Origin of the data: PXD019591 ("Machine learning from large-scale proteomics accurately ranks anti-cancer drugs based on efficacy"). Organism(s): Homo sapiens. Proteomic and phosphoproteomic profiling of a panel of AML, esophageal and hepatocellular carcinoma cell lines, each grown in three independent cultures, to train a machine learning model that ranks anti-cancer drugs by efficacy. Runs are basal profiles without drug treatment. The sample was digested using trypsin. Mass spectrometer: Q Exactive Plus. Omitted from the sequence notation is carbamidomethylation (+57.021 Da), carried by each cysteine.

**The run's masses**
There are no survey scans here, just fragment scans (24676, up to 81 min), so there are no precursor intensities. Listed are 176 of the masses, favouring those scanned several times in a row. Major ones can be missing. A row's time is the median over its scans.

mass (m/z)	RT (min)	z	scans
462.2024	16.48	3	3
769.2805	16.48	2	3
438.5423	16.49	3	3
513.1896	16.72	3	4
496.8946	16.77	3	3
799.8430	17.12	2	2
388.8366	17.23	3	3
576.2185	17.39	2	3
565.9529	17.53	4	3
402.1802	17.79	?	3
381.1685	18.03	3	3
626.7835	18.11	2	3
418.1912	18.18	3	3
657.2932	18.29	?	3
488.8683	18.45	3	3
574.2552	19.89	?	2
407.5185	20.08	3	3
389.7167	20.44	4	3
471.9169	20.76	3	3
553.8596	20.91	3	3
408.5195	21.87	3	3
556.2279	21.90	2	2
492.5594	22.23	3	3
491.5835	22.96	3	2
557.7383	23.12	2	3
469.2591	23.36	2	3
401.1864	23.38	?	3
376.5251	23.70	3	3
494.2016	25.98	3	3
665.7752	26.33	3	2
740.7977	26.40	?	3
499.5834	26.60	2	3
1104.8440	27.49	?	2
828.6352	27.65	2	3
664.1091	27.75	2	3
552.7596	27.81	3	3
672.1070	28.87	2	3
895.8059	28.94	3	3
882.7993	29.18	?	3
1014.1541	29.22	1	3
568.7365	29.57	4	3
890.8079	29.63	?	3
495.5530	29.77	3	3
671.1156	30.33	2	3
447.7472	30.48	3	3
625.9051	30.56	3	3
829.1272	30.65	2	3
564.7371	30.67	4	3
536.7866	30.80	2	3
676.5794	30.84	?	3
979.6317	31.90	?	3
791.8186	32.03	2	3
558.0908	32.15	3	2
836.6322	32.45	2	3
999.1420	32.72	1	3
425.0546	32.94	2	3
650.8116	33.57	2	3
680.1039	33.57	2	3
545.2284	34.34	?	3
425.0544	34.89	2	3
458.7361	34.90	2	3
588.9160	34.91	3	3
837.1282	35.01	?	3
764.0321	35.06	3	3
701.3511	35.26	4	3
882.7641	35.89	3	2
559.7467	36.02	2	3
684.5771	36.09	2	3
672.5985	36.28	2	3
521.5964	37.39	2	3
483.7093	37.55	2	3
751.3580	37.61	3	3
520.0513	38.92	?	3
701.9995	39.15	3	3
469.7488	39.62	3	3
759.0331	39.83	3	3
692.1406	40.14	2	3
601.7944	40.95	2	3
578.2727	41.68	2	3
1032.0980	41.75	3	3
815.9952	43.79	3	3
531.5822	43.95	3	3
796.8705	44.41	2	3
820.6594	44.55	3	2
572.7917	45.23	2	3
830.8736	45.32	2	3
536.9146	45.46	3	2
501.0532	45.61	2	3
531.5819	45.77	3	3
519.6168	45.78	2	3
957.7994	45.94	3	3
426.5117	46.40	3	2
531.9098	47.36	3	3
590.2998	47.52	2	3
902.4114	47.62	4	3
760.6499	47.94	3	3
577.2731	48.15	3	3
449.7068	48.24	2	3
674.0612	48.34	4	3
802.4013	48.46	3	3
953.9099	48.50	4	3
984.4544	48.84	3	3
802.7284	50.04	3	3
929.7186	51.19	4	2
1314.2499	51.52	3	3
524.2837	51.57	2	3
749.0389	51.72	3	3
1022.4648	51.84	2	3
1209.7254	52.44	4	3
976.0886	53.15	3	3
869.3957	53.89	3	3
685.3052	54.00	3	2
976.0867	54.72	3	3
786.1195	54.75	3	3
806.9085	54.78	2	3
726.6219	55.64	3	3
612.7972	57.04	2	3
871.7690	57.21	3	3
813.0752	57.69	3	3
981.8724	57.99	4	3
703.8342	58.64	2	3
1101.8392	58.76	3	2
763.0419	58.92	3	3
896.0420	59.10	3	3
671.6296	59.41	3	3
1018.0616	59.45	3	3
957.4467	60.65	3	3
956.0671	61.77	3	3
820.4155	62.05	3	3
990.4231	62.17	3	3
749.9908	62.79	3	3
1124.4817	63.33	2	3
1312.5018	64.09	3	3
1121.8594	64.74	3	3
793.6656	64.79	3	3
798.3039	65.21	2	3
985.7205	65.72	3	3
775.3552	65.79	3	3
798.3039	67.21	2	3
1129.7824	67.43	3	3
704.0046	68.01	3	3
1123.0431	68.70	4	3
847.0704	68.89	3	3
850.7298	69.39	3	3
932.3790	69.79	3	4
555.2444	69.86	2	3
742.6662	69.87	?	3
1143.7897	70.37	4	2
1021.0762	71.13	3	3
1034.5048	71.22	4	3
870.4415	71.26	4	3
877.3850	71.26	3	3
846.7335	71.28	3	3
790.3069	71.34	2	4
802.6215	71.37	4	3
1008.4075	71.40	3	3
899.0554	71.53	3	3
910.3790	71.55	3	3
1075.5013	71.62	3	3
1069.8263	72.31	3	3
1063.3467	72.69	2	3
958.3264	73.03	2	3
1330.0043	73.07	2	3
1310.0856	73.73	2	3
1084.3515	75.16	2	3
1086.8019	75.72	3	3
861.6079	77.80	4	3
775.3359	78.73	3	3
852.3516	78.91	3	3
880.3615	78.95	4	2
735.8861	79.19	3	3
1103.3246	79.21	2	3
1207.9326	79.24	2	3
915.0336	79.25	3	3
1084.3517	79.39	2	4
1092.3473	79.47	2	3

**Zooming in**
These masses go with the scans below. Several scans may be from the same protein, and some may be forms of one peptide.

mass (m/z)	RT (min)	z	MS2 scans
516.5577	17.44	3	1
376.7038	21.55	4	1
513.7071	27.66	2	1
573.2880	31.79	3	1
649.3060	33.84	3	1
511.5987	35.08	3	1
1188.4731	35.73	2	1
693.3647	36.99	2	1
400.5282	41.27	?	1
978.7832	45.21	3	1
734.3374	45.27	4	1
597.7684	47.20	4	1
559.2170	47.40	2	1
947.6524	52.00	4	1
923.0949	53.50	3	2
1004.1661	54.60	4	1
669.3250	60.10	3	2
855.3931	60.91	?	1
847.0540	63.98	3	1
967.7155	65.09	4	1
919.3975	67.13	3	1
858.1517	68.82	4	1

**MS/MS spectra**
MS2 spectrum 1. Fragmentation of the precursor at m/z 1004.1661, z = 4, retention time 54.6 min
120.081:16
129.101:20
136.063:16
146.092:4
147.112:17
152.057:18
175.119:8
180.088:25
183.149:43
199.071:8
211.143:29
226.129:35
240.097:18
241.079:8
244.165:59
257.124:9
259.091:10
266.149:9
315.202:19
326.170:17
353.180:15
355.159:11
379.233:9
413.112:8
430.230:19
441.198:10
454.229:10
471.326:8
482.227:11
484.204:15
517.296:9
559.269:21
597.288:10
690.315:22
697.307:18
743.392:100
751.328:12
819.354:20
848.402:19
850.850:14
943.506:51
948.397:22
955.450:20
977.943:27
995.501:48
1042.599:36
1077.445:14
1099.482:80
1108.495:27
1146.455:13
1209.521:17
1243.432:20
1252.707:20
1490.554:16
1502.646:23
Top candidate: QQLEEEEENFSRPQIDENPLDDNS[+79.9663]EEEMEDAPK
Match probability: 65%
Competing matches: QQLEEEEENFS[+79.9663]RPQIDENPLDDNSEEEMEDAPK (25%)
Positional isomers that this scan does not fully resolve.
Peak assignments for the first candidate:
120.08 → Imm-F
129.10 → y1-H2O
147.11 → y1
183.15 → PL-CO internal
211.14 → PL internal
240.10 → b2-NH3
241.08 → EE-H2O internal
244.17 → y2
257.12 → b2
259.09 → EE internal
315.20 → y3
326.17 → PLD internal
353.18 → b3-NH3
430.23 → y4
441.20 → PLDD internal
454.23 → PQID internal
482.23 → b4-NH3
559.27 → y5
690.32 → y6
751.33 → b12-H2O++
819.35 → y7
850.85 → y15-H3PO4++
948.40 → y8
977.94 → b16-H2O++
1077.45 → y9
1099.48 → b18-H2O++
1108.50 → b18++
1146.46 → y10-H3PO4
1490.55 → y13-H3PO4
1502.65 → b12-NH3

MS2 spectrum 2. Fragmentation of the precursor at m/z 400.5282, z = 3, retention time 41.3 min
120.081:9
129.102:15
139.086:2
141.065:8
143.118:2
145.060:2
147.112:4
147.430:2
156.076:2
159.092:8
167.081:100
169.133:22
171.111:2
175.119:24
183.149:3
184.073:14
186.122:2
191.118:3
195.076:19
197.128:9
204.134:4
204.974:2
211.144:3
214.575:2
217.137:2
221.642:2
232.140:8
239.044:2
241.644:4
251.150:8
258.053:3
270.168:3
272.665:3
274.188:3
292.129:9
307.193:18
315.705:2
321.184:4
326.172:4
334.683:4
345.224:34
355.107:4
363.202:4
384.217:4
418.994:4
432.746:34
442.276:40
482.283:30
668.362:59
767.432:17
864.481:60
Top candidate: AS[+79.9663]PPVWHAVR
Match probability: 99%
Peak assignments:
141.07 → b2-H3PO4
143.12 → AV-CO internal
159.09 → Imm-W
169.13 → PV-CO internal
171.11 → AV internal
175.12 → y1
197.13 → PV internal
239.04 → b2
241.64 → y4++
274.19 → y2
321.18 → y8+++
326.17 → y5-NH3++
334.68 → y5++
345.22 → y3
384.22 → y6++
432.75 → y7++
482.28 → y4
668.36 → y5
767.43 → y6
864.48 → y7

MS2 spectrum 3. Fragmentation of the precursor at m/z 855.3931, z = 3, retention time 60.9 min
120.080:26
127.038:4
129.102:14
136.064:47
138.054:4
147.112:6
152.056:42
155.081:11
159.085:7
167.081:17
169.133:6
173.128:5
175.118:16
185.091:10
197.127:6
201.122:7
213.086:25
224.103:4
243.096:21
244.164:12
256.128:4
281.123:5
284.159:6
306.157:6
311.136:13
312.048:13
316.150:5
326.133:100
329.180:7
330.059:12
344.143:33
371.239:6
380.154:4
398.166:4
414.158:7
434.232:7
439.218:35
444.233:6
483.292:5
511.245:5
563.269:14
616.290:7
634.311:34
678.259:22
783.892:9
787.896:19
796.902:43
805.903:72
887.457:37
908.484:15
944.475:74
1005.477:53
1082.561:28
Top candidate: [+42.0106]-AETLPGSGDSGPGTAS[+79.9663]LGPGVAETGTR
Match probability: 40%
Competing matches: [+42.0106]-AETLPGSGDS[+79.9663]GPGTASLGPGVAETGTR (20%); [+42.0106]-AETLPGS[+79.9663]GDSGPGTASLGPGVAETGTR (15%); [+42.0106]-AETLPGSGDSGPGT[+79.9663]ASLGPGVAETGTR (15%)
Positional isomers that this scan does not fully resolve.
Peak assignments for the first candidate:
155.08 → PG internal
175.12 → y1
243.10 → b2
256.13 → PGT internal
316.15 → a3
326.13 → b3-H2O
344.14 → b3
414.16 → PGSGD internal
434.23 → y4
439.22 → b4-H2O
444.23 → y9++
563.27 → y5
634.31 → y6
887.46 → y9
944.48 → y10
1005.48 → y23-H3PO4++

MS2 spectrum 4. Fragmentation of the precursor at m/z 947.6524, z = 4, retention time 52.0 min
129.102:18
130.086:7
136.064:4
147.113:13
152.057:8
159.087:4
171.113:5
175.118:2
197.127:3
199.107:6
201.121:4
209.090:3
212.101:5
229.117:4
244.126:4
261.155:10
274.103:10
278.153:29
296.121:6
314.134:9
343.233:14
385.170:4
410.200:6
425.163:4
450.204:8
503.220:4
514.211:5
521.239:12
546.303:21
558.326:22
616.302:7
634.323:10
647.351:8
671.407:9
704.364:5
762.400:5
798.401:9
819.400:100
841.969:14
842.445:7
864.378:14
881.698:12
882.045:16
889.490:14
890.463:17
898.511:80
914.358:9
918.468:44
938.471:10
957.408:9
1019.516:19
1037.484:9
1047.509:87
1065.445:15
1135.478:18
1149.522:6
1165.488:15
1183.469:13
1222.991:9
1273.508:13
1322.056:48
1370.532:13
Top candidate: REFITGDVEPTDAESEWHS[+79.9663]ENEEEEKLAGDMK
Match probability: 95%
Peak assignments:
129.10 → y1-H2O
130.09 → y1-NH3
147.11 → y1
171.11 → PT-CO internal
199.11 → PT internal
201.12 → VE-CO internal
229.12 → VE internal
274.10 → TGD internal
278.15 → y2
296.12 → PTD-H2O internal
314.13 → PTD internal
385.17 → PTDA internal
410.20 → b7++
450.20 → y4
514.21 → PTDAE internal
521.24 → y5
546.30 → b4
634.32 → y6
647.35 → b5
819.40 → b7
864.38 → y15-H3PO4++
918.47 → b8
1019.52 → a9
1047.51 → b9
1165.49 → y20-H3PO4++
1322.06 → y23-H3PO4++

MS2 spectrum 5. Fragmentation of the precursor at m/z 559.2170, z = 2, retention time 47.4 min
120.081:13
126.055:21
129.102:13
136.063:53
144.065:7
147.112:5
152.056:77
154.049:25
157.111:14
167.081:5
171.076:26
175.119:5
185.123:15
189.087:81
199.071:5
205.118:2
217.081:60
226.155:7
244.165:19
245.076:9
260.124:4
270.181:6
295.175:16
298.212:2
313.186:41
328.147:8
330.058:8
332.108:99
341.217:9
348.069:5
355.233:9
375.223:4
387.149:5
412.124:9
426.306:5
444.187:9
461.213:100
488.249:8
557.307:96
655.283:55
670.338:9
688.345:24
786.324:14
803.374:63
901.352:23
Top candidate: SEDMPFS[+79.9663]PK
Match probability: 99%
Peak assignments:
120.08 → Imm-F
129.10 → y1-H2O
147.11 → y1
189.09 → a2
199.07 → b2-H2O
217.08 → b2
226.16 → y2-H2O
244.17 → y2
245.08 → ED internal
313.19 → y3-H3PO4
328.15 → y5++
332.11 → b3
412.12 → PFS[+79.9663] internal
557.31 → y5-H3PO4
655.28 → y5
688.35 → y6-H3PO4
786.32 → y6
803.37 → y7-H3PO4
901.35 → y7

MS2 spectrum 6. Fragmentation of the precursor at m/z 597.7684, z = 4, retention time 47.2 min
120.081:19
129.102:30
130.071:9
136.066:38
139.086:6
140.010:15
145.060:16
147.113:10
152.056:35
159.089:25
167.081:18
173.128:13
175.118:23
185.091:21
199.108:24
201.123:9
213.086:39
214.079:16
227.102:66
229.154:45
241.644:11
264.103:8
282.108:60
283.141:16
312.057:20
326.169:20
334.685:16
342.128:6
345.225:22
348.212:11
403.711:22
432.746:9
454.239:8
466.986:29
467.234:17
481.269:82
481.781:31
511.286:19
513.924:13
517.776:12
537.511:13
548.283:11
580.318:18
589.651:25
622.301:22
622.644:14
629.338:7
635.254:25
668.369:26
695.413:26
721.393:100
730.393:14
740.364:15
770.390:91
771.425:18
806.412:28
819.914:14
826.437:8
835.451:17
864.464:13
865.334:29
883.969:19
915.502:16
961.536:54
Compared with scan 2, this peptide measures about 1188.48 Da heavier. Shared peaks include that scan's y1, y3, y4++, y5, y5++ and y7++.
Top candidate: SGS[+79.9663]PDPEVPSRAS[+79.9663]PPVWHAVR
Match probability: 80%
Competing matches: SGS[+79.9663]PDPEVPS[+79.9663]RASPPVWHAVR (15%)
Positional isomers that this scan does not fully resolve.
Peak assignments for the first candidate:
145.06 → b2
159.09 → Imm-W
167.08 → PS-H2O internal
175.12 → y1
185.09 → PS internal
199.11 → PE-CO internal
213.09 → PD internal
214.08 → b3-H3PO4
227.10 → PE internal
241.64 → y4++
312.06 → b3
326.17 → y5-NH3++
334.69 → y5++
342.13 → DPE internal
345.23 → y3
432.75 → y7++
481.27 → y8++
513.92 → y13+++
622.30 → y16+++
668.37 → y5
721.39 → y13-H3PO4++
770.39 → y13++
819.91 → y14++
835.45 → y15-H3PO4++
883.97 → y16-H3PO4++
961.54 → y8

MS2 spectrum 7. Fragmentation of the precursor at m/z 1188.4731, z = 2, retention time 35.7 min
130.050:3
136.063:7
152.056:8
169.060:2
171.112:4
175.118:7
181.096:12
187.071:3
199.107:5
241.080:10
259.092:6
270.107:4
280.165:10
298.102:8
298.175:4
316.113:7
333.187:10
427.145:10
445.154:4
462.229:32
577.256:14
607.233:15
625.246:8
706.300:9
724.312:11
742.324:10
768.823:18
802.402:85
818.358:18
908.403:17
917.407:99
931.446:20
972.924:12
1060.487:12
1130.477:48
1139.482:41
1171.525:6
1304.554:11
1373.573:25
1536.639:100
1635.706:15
Top candidate: EGEEPTVYS[+79.9663]DEEEPKDESAR
Match probability: 99%
Peak assignments:
169.06 → b2-H2O
171.11 → PT-CO internal
175.12 → y1
181.10 → PT-H2O internal
187.07 → b2
199.11 → PT internal
241.08 → EE-H2O internal
259.09 → EE internal
280.17 → PTV-H2O internal
298.10 → b3-H2O
298.18 → PTV internal
316.11 → b3
333.19 → y3
427.15 → b4-H2O
445.15 → b4
462.23 → y4
577.26 → y5
625.25 → b6-H2O
724.31 → b7-H2O
742.32 → b7
768.82 → y13-H3PO4++
802.40 → y7
818.36 → y14-H3PO4++
917.41 → y16-H3PO4++
931.45 → y8
1060.49 → y9
1139.48 → prec-H3PO4++
1171.53 → y10-H2O
1304.55 → y11
1373.57 → y12-H3PO4
1536.64 → y13-H3PO4
1635.71 → y14-H3PO4

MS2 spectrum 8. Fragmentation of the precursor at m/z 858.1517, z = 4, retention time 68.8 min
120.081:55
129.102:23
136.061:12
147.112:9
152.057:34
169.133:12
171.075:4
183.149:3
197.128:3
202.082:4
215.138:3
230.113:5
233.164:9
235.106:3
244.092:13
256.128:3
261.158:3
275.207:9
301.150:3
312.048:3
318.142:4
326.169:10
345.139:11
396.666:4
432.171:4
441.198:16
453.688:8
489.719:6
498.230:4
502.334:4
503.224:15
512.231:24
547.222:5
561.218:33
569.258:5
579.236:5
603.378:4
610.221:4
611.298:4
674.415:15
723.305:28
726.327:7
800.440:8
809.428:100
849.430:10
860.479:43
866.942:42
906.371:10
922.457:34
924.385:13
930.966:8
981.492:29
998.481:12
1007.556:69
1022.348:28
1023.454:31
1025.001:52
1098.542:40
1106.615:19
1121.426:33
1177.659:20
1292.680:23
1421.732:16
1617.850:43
Top candidate: KS[+79.9663]STGS[+79.9663]ISNVLFSTQDPVEDAVFGEATNLKK
Match probability: 25%
Competing matches: KSS[+79.9663]TGS[+79.9663]ISNVLFSTQDPVEDAVFGEATNLKK (20%); KS[+79.9663]S[+79.9663]TGSISNVLFSTQDPVEDAVFGEATNLKK (20%); KSST[+79.9663]GS[+79.9663]ISNVLFSTQDPVEDAVFGEATNLKK (10%); other (25%)
Positional isomers that this scan does not fully resolve.
Peak assignments for the first candidate:
120.08 → Imm-F
129.10 → y1-H2O
147.11 → y1
169.13 → PV-CO internal
197.13 → PV internal
202.08 → SN internal
230.11 → TQ internal
233.16 → LF-CO internal
235.11 → FS internal
244.09 → QD internal
261.16 → LF internal
275.21 → y2
301.15 → SNV internal
326.17 → PVE internal
345.14 → TQD internal
432.17 → STQD internal
441.20 → DPVE internal
502.33 → y4
512.23 → b10-H3PO4++
561.22 → b10++
603.38 → y5
610.22 → b6-H3PO4
611.30 → PVEDAV internal
674.42 → y6
723.31 → b7-H3PO4
809.43 → y15++
860.48 → y8
866.94 → y16++
922.46 → y17-NH3++
924.39 → b9-H3PO4
930.97 → y17++
981.49 → y18++
1007.56 → y9
1022.35 → b9
1023.45 → b10-H3PO4
1025.00 → y19++
1098.54 → y20++
1106.62 → y10
1121.43 → b10
1177.66 → y11
1292.68 → y12
1421.73 → y13
1617.85 → y15

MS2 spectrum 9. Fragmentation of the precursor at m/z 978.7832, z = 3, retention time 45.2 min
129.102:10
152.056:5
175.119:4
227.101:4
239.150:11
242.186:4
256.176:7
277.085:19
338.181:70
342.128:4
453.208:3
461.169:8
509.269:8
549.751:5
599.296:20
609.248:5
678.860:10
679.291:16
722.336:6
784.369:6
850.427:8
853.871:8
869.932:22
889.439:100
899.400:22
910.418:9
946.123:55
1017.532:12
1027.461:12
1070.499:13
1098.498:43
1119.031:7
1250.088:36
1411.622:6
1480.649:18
Top candidate: VRPMDGQDQAPSES[+79.9663]PELKPLPEDYR
Match probability: 90%
Competing matches: VRPMDGQDQAPS[+79.9663]ESPELKPLPEDYR (5%)
Positional isomers that this scan does not fully resolve.
Peak assignments for the first candidate:
175.12 → y1
227.10 → PE internal
239.15 → b2-NH3
242.19 → LK internal
256.18 → b2
338.18 → y2
342.13 → PED internal
453.21 → y3
509.27 → y8++
549.75 → b10++
599.30 → b5
678.86 → y11++
784.37 → b7
853.87 → b16-H3PO4++
869.93 → y15-H3PO4++
889.44 → y7
899.40 → b8
910.42 → b17-H3PO4++
946.12 → prec-H3PO4+++
1017.53 → y8
1027.46 → b9
1070.50 → a10
1098.50 → b10
1250.09 → b23-H3PO4++
1411.62 → b13
1480.65 → b14-H3PO4

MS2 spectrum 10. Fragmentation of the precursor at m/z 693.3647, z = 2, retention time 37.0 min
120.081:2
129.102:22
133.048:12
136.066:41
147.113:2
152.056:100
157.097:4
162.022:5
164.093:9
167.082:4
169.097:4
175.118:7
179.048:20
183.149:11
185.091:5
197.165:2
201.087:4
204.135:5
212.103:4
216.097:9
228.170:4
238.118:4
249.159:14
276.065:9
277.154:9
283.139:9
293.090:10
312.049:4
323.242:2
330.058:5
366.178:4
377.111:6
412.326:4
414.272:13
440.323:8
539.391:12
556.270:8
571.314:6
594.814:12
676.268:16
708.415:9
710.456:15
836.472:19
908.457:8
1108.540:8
Top candidate: KVVIPPSFAY[+79.9663]GK
Match probability: 30%
Competing matches: KVVIPPS[+79.9663]FAYGK (10%); other (60%)
Positional isomers that this scan does not fully resolve.
Peak assignments for the first candidate:
120.08 → Imm-F
129.10 → y1-H2O
147.11 → y1
204.14 → y2
228.17 → b2
412.33 → a4
440.32 → b4

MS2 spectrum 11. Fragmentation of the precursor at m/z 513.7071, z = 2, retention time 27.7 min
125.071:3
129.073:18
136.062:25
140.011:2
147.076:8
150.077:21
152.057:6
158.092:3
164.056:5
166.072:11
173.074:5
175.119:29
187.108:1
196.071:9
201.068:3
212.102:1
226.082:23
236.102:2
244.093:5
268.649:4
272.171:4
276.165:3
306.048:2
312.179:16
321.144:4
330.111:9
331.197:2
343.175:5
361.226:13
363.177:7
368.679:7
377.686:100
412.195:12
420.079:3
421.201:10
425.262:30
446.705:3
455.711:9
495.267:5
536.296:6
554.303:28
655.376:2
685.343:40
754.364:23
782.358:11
Top candidate: SSS[+79.9663]MELHR
Match probability: 99%
Peak assignments:
147.08 → a2
158.09 → y1-NH3
175.12 → y1
244.09 → b3-H3PO4
268.65 → y4-H2O++
312.18 → y2
343.18 → y5++
377.69 → y6-H3PO4++
421.20 → y7-H3PO4++
425.26 → y3
536.30 → y4-H2O
554.30 → y4
685.34 → y5
754.36 → y6-H3PO4

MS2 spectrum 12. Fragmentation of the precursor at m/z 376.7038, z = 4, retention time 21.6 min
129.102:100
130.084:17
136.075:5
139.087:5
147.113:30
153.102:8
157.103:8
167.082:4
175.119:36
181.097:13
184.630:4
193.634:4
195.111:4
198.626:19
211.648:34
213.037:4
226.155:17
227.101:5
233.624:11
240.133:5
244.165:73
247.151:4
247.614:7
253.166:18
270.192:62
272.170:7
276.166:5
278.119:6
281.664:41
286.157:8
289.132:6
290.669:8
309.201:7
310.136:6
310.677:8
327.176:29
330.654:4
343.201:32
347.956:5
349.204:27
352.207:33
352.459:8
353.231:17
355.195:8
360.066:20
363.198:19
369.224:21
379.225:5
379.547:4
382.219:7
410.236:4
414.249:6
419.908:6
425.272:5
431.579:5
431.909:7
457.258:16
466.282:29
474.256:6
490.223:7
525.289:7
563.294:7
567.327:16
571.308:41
Top candidate: IRT[+79.9663]PEKKPTEPK
Match probability: 99%
Peak assignments:
129.10 → y1-H2O
130.08 → y1-NH3
147.11 → y1
226.16 → y2-H2O
244.17 → y2
253.17 → b2-NH3
270.19 → b2
286.16 → y5++
352.21 → prec-H3PO4++++
352.46 → prec-H3PO4++++ iso1
353.23 → b3-H3PO4
355.20 → y3-H2O
414.25 → y7++
474.26 → y4
571.31 → y5

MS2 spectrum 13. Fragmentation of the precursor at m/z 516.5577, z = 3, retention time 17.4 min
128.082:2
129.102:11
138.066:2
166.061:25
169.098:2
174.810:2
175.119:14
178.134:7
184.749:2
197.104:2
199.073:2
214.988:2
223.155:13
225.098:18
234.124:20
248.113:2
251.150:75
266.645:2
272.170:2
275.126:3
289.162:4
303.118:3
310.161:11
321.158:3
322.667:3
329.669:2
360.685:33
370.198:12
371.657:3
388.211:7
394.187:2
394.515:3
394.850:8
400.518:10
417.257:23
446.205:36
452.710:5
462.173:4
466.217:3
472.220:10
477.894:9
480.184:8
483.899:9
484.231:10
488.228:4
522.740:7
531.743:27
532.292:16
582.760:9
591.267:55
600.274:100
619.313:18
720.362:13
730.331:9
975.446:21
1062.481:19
Top candidate: LHHSAS[+79.9663]DTSDKNR
Match probability: 99%
Peak assignments:
175.12 → y1
197.10 → HS-CO internal
223.16 → a2
225.10 → HS internal
251.15 → b2
266.65 → y4++
275.13 → HH internal
289.16 → y2
310.16 → y5++
360.69 → y6++
370.20 → b3-H2O
388.21 → b3
417.26 → y3
452.71 → y8-H3PO4++
483.90 → prec-H3PO4+++
484.23 → prec-H3PO4+++ iso1
488.23 → y9-H3PO4++
531.74 → y10-H3PO4++
600.27 → y11-H3PO4++
619.31 → y5
720.36 → y6
730.33 → b7-H3PO4
975.45 → y9-H3PO4
1062.48 → y10-H3PO4

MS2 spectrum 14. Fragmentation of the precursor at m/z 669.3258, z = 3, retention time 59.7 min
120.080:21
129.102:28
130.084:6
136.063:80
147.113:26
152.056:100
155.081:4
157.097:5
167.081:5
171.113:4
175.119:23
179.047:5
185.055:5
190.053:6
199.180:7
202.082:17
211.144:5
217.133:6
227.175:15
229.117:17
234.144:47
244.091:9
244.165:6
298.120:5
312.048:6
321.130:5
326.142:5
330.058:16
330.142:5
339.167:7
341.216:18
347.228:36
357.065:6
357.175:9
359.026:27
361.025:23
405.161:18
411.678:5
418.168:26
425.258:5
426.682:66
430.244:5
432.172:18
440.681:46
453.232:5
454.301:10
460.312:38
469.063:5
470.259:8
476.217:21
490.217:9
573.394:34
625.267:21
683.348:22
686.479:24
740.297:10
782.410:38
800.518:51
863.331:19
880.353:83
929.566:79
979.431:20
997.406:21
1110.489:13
Top candidate: SNHSAQDS[+79.9663]AVENLLLLSK
Match probability: 99%
Peak assignments:
129.10 → y1-H2O
130.08 → y1-NH3
147.11 → y1
171.11 → AV internal
185.06 → b2-NH3
199.18 → LL-CO internal
202.08 → b2
227.18 → LL internal
229.12 → VE internal
234.14 → y2
244.09 → QD internal
321.13 → b3-H2O
339.17 → ENL-H2O internal
341.22 → NLL internal
347.23 → y3
357.18 → ENL internal
405.16 → b8-H3PO4++
440.68 → b9-H3PO4++
454.30 → NLLL internal
460.31 → y4
470.26 → ENLL internal
490.22 → b10-H3PO4++
573.39 → y5
625.27 → b6
686.48 → y6
740.30 → b7
800.52 → y7
880.35 → b9-H3PO4
929.57 → y8

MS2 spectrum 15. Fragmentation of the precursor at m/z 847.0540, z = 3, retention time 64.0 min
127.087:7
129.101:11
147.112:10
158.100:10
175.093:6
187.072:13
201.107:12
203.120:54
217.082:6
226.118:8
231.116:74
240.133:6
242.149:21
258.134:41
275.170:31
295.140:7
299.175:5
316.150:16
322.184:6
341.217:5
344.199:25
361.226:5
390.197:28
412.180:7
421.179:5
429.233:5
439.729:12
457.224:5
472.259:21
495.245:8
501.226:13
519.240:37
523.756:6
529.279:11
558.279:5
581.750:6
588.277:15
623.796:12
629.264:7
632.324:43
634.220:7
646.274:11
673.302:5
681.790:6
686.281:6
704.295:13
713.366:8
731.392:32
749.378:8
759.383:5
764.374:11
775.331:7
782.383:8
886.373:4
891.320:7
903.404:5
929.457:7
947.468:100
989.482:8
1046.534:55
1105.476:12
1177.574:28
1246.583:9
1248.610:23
Top candidate: MVIQGPSS[+79.9663]PQGEAMVTDVLEDQK
Match probability: 90%
Competing matches: MVIQGPS[+79.9663]SPQGEAMVTDVLEDQK (5%)
Positional isomers that this scan does not fully resolve.
Peak assignments for the first candidate:
129.10 → y1-H2O
147.11 → y1
187.07 → GE internal
203.12 → a2
217.08 → TD internal
226.12 → PQ internal
231.12 → b2
242.15 → IQ internal
275.17 → y2
316.15 → VTD internal
341.22 → VIQ internal
344.20 → b3
390.20 → y3
412.18 → PQGE internal
429.23 → TDVL internal
472.26 → b4
501.23 → y4-H2O
519.24 → y4
529.28 → b5
632.32 → y5
634.22 → PSS[+79.9663]PQG internal
713.37 → b7
731.39 → y6
782.38 → b8-H3PO4
929.46 → y8-H2O
947.47 → y8
1046.53 → y9
1105.48 → b10
1177.57 → y10
1248.61 → y11

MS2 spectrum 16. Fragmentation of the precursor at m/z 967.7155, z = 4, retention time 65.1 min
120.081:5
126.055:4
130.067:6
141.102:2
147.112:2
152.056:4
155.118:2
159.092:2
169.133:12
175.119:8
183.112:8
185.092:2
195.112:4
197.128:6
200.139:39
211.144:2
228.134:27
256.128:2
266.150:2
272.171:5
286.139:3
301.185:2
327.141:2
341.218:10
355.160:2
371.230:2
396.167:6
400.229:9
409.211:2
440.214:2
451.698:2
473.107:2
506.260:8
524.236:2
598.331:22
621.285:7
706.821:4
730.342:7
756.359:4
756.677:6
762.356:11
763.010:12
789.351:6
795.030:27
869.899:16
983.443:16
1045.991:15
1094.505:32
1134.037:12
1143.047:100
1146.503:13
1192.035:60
Top candidate: NIIGDISTSTVSTPVPPPVDDTWLQSASSHS[+79.9663]PTPQR
Match probability: 80%
Competing matches: other (20%)
Peak assignments:
159.09 → Imm-W
169.13 → PV-CO internal
175.12 → y1
195.11 → PP internal
197.13 → PV internal
200.14 → a2
228.13 → b2
286.14 → IGD internal
341.22 → b3
400.23 → y3
409.21 → PPVD internal
451.70 → y7++
506.26 → PPPVD internal
524.24 → PPVDD internal
598.33 → y5
621.29 → PPPVDD internal
795.03 → y21+++
1045.99 → y19-H3PO4++
1143.05 → y21-H3PO4++
1192.04 → y21++

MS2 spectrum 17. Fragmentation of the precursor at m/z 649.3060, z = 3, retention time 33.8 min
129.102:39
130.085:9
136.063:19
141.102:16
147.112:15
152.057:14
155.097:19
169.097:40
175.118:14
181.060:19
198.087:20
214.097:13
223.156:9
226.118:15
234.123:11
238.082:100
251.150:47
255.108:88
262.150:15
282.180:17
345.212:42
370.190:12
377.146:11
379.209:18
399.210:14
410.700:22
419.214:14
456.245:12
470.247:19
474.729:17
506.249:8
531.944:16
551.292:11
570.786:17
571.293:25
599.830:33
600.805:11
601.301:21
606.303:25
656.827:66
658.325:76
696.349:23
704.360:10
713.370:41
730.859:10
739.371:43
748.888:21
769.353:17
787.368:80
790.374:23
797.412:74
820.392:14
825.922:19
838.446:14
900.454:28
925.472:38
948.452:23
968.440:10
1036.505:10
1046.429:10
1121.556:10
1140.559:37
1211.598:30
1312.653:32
Top candidate: S[+79.9663]QGPALTASQSVHEQPTK
Match probability: 99%
Peak assignments:
129.10 → y1-H2O
130.09 → y1-NH3
141.10 → PA-CO internal
147.11 → y1
169.10 → PA internal
198.09 → b2-H3PO4
226.12 → QP internal
255.11 → b3-H3PO4
282.18 → PAL internal
345.21 → y3
370.19 → y6++
456.25 → y4-NH3
531.94 → y15+++
570.79 → y10++
606.30 → y11++
656.83 → y12++
704.36 → y13-H2O++
713.37 → y13++
739.37 → y6
748.89 → y14++
797.41 → y15++
825.92 → y16++
838.45 → y7
925.47 → y8
1036.51 → y9-NH3
1140.56 → y10
1211.60 → y11
1312.65 → y12

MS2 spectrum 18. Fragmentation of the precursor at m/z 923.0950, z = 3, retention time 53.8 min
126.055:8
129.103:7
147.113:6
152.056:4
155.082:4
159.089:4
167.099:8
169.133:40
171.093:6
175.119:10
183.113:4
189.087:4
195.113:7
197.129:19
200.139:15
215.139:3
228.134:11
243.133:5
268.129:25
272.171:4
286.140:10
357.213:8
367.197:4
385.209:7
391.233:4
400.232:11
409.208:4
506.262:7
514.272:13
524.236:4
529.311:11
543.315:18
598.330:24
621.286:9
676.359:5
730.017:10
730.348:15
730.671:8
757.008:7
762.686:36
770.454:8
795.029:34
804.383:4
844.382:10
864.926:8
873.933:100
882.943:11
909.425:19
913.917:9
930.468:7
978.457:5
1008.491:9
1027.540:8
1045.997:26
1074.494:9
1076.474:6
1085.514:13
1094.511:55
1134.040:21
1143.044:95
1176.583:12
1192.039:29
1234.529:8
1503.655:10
Top candidate: STPVPPPVDDTWLQSASSHS[+79.9663]PTPQR
Match probability: 45%
Competing matches: STPVPPPVDDTWLQSAS[+79.9663]SHSPTPQR (20%); STPVPPPVDDTWLQSASS[+79.9663]HSPTPQR (15%); STPVPPPVDDTWLQS[+79.9663]ASSHSPTPQR (5%)
Positional isomers that this scan does not fully resolve.
Peak assignments for the first candidate:
159.09 → Imm-W
175.12 → y1
189.09 → b2
268.13 → b3-H2O
286.14 → b3
357.21 → a4
367.20 → b4-H2O
385.21 → b4
391.23 → PVPP internal
400.23 → y3
409.21 → PPVD internal
506.26 → PPPVD internal
524.24 → PPVDD internal
598.33 → y5
621.29 → PPPVDD internal
676.36 → b7
1046.00 → y19-H3PO4++
1094.51 → y20-H3PO4++
1143.04 → y21-H3PO4++
1192.04 → y21++
1234.53 → y11

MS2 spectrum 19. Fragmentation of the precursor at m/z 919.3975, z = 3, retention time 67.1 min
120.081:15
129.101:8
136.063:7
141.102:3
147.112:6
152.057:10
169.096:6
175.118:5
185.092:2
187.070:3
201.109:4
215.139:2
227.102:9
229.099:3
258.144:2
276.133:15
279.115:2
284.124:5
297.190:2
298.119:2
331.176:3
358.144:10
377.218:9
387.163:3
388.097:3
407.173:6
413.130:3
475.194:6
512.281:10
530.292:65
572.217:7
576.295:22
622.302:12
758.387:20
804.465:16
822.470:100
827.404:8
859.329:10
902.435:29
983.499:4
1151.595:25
Top candidate: GAFMLEPEGMSPMEPAGVS[+79.9663]PMPGTQK
Match probability: 90%
Peak assignments:
120.08 → Imm-F
129.10 → y1-H2O
141.10 → PA-CO internal
147.11 → y1
169.10 → PA internal
185.09 → SP internal
187.07 → EG internal
227.10 → EP internal
229.10 → PM internal
258.14 → y2-NH3
276.13 → b3
279.12 → FM internal
284.12 → PEG internal
358.14 → PME internal
407.17 → b4
512.28 → y5-H2O
530.29 → y5
576.30 → y12-H3PO4++
758.39 → y7
827.40 → y8-H3PO4
983.50 → y10-H3PO4
1151.60 → y12-H3PO4

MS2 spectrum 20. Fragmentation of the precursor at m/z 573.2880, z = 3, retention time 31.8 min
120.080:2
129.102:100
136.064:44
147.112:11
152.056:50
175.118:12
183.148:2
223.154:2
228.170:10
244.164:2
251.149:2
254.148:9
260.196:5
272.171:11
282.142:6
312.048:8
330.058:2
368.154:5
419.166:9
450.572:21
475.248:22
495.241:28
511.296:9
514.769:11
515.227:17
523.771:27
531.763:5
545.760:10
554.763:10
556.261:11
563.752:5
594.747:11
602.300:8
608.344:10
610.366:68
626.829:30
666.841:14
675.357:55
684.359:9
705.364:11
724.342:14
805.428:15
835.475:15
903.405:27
Top candidate: no peptide assigned

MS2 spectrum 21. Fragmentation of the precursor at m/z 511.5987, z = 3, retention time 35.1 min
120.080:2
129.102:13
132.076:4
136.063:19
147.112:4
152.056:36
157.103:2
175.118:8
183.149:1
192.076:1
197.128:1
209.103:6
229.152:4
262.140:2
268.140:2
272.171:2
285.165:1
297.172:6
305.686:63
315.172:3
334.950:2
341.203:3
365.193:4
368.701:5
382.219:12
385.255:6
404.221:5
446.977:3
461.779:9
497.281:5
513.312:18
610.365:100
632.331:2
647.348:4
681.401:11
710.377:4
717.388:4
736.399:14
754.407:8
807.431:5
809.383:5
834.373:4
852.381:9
Top candidate: KPLTSS[+79.9663]SAAPQRPI
Match probability: 40%
Competing matches: KPLTS[+79.9663]SSAAPQRPI (25%); KPLTSSS[+79.9663]AAPQRPI (15%); KPLT[+79.9663]SSSAAPQRPI (10%)
Positional isomers that this scan does not fully resolve.
Peak assignments for the first candidate:
229.15 → y2
285.17 → QR internal
297.17 → y5-NH3++
305.69 → y5++
341.20 → y6++
382.22 → PQR internal
385.26 → y3
513.31 → y4
610.37 → y5
681.40 → y6
754.41 → b8-H3PO4
834.37 → b8-H2O
852.38 → b8

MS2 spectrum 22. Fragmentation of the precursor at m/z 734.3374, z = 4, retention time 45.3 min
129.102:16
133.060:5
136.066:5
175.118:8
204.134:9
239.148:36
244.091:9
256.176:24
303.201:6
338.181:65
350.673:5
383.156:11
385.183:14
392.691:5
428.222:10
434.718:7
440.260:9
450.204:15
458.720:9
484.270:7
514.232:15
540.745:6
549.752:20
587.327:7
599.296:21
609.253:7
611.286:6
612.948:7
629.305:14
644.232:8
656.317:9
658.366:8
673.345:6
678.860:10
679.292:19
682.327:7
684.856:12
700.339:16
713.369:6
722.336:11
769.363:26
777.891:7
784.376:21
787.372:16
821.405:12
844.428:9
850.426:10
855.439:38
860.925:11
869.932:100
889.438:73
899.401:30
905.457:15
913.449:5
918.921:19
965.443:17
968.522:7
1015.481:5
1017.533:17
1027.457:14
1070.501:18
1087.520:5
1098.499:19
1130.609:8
Same neutral mass as scan 9, at another charge and at about the same time. The peaks in common include scan 9's b9, b10, b10++, y1, y2, y7, y8 and y11++.
Top candidate: VRPMDGQDQAPSES[+79.9663]PELKPLPEDYR
Match probability: 99%
Peak assignments:
175.12 → y1
239.15 → b2-NH3
244.09 → QD internal
256.18 → b2
338.18 → y2
392.69 → b7++
450.20 → b8++
484.27 → b4
514.23 → b9++
540.75 → b10-H2O++
549.75 → b10++
599.30 → b5
612.95 → y15+++
644.23 → PMDGQD internal
656.32 → b6
678.86 → y11++
713.37 → y12-H3PO4++
777.89 → y13-H3PO4++
784.38 → b7
821.41 → y14-H3PO4++
869.93 → y15-H3PO4++
889.44 → y7
899.40 → b8
905.46 → y16-H3PO4++
918.92 → y15++
1017.53 → y8
1027.46 → b9
1070.50 → a10
1098.50 → b10
1130.61 → y9

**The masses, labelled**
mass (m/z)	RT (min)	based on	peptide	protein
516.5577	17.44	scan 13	LHHSAS[+79.9663]DTSDKNR	ARHGAP15
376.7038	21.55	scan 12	IRT[+79.9663]PEKKPTEPK	HELZ
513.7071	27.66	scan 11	SSS[+79.9663]MELHR	DENND4C
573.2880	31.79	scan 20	unlabelled	-
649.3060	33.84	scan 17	S[+79.9663]QGPALTASQSVHEQPTK	TNIK
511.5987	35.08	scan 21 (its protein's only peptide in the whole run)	KPLTSS[+79.9663]SAAPQRPI (site uncertain)	MAPRE1 (rests on one peptide)
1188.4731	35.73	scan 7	EGEEPTVYS[+79.9663]DEEEPKDESAR	PGRMC1
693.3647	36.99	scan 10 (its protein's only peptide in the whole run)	KVVIPPSFAY[+79.9663]GK (only a guess)	FKBP7, if the peptide is right (rests on one peptide)
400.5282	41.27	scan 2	AS[+79.9663]PPVWHAVR	EZHIP
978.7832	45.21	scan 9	VRPMDGQDQAPSES[+79.9663]PELKPLPEDYR (site uncertain)	AFF1
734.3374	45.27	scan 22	VRPMDGQDQAPSES[+79.9663]PELKPLPEDYR	AFF1
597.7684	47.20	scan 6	SGS[+79.9663]PDPEVPSRAS[+79.9663]PPVWHAVR (site uncertain)	EZHIP
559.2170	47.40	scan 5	SEDMPFS[+79.9663]PK	TP53BP1
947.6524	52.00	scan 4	REFITGDVEPTDAESEWHS[+79.9663]ENEEEEKLAGDMK	NAP1L4
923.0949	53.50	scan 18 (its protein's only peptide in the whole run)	STPVPPPVDDTWLQSASSHS[+79.9663]PTPQR (site uncertain)	DNM2 (rests on one peptide)
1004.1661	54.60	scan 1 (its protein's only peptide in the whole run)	QQLEEEEENFSRPQIDENPLDDNS[+79.9663]EEEMEDAPK (site uncertain)	DNAJC21 (rests on one peptide)
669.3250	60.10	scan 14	SNHSAQDS[+79.9663]AVENLLLLSK	IKZF1
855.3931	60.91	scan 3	[+42.0106]-AETLPGSGDSGPGTAS[+79.9663]LGPGVAETGTR (site uncertain)	SAFB2
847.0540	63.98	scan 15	MVIQGPSS[+79.9663]PQGEAMVTDVLEDQK (site uncertain)	TP53BP1
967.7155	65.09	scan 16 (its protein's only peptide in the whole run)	NIIGDISTSTVSTPVPPPVDDTWLQSASSHS[+79.9663]PTPQR (uncertain)	DNM2, if the peptide is right (rests on one peptide)
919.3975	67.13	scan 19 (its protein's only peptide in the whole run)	GAFMLEPEGMSPMEPAGVS[+79.9663]PMPGTQK	NCAPH2 (rests on one peptide)
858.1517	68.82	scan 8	KS[+79.9663]STGS[+79.9663]ISNVLFSTQDPVEDAVFGEATNLKK (only a guess)	DENND4C, if the peptide is right

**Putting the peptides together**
- Scans 2 and 6: 2 peptides of EZH inhibitory protein (EZHIP, Q86X51). These scans cover residues 385-405 of its 503 residues.
- Scans 5 and 15: 2 peptides of TP53-binding protein 1 (TP53BP1, Q12888). These scans cover residues 259-267 and 1107-1129 of its 1972 residues.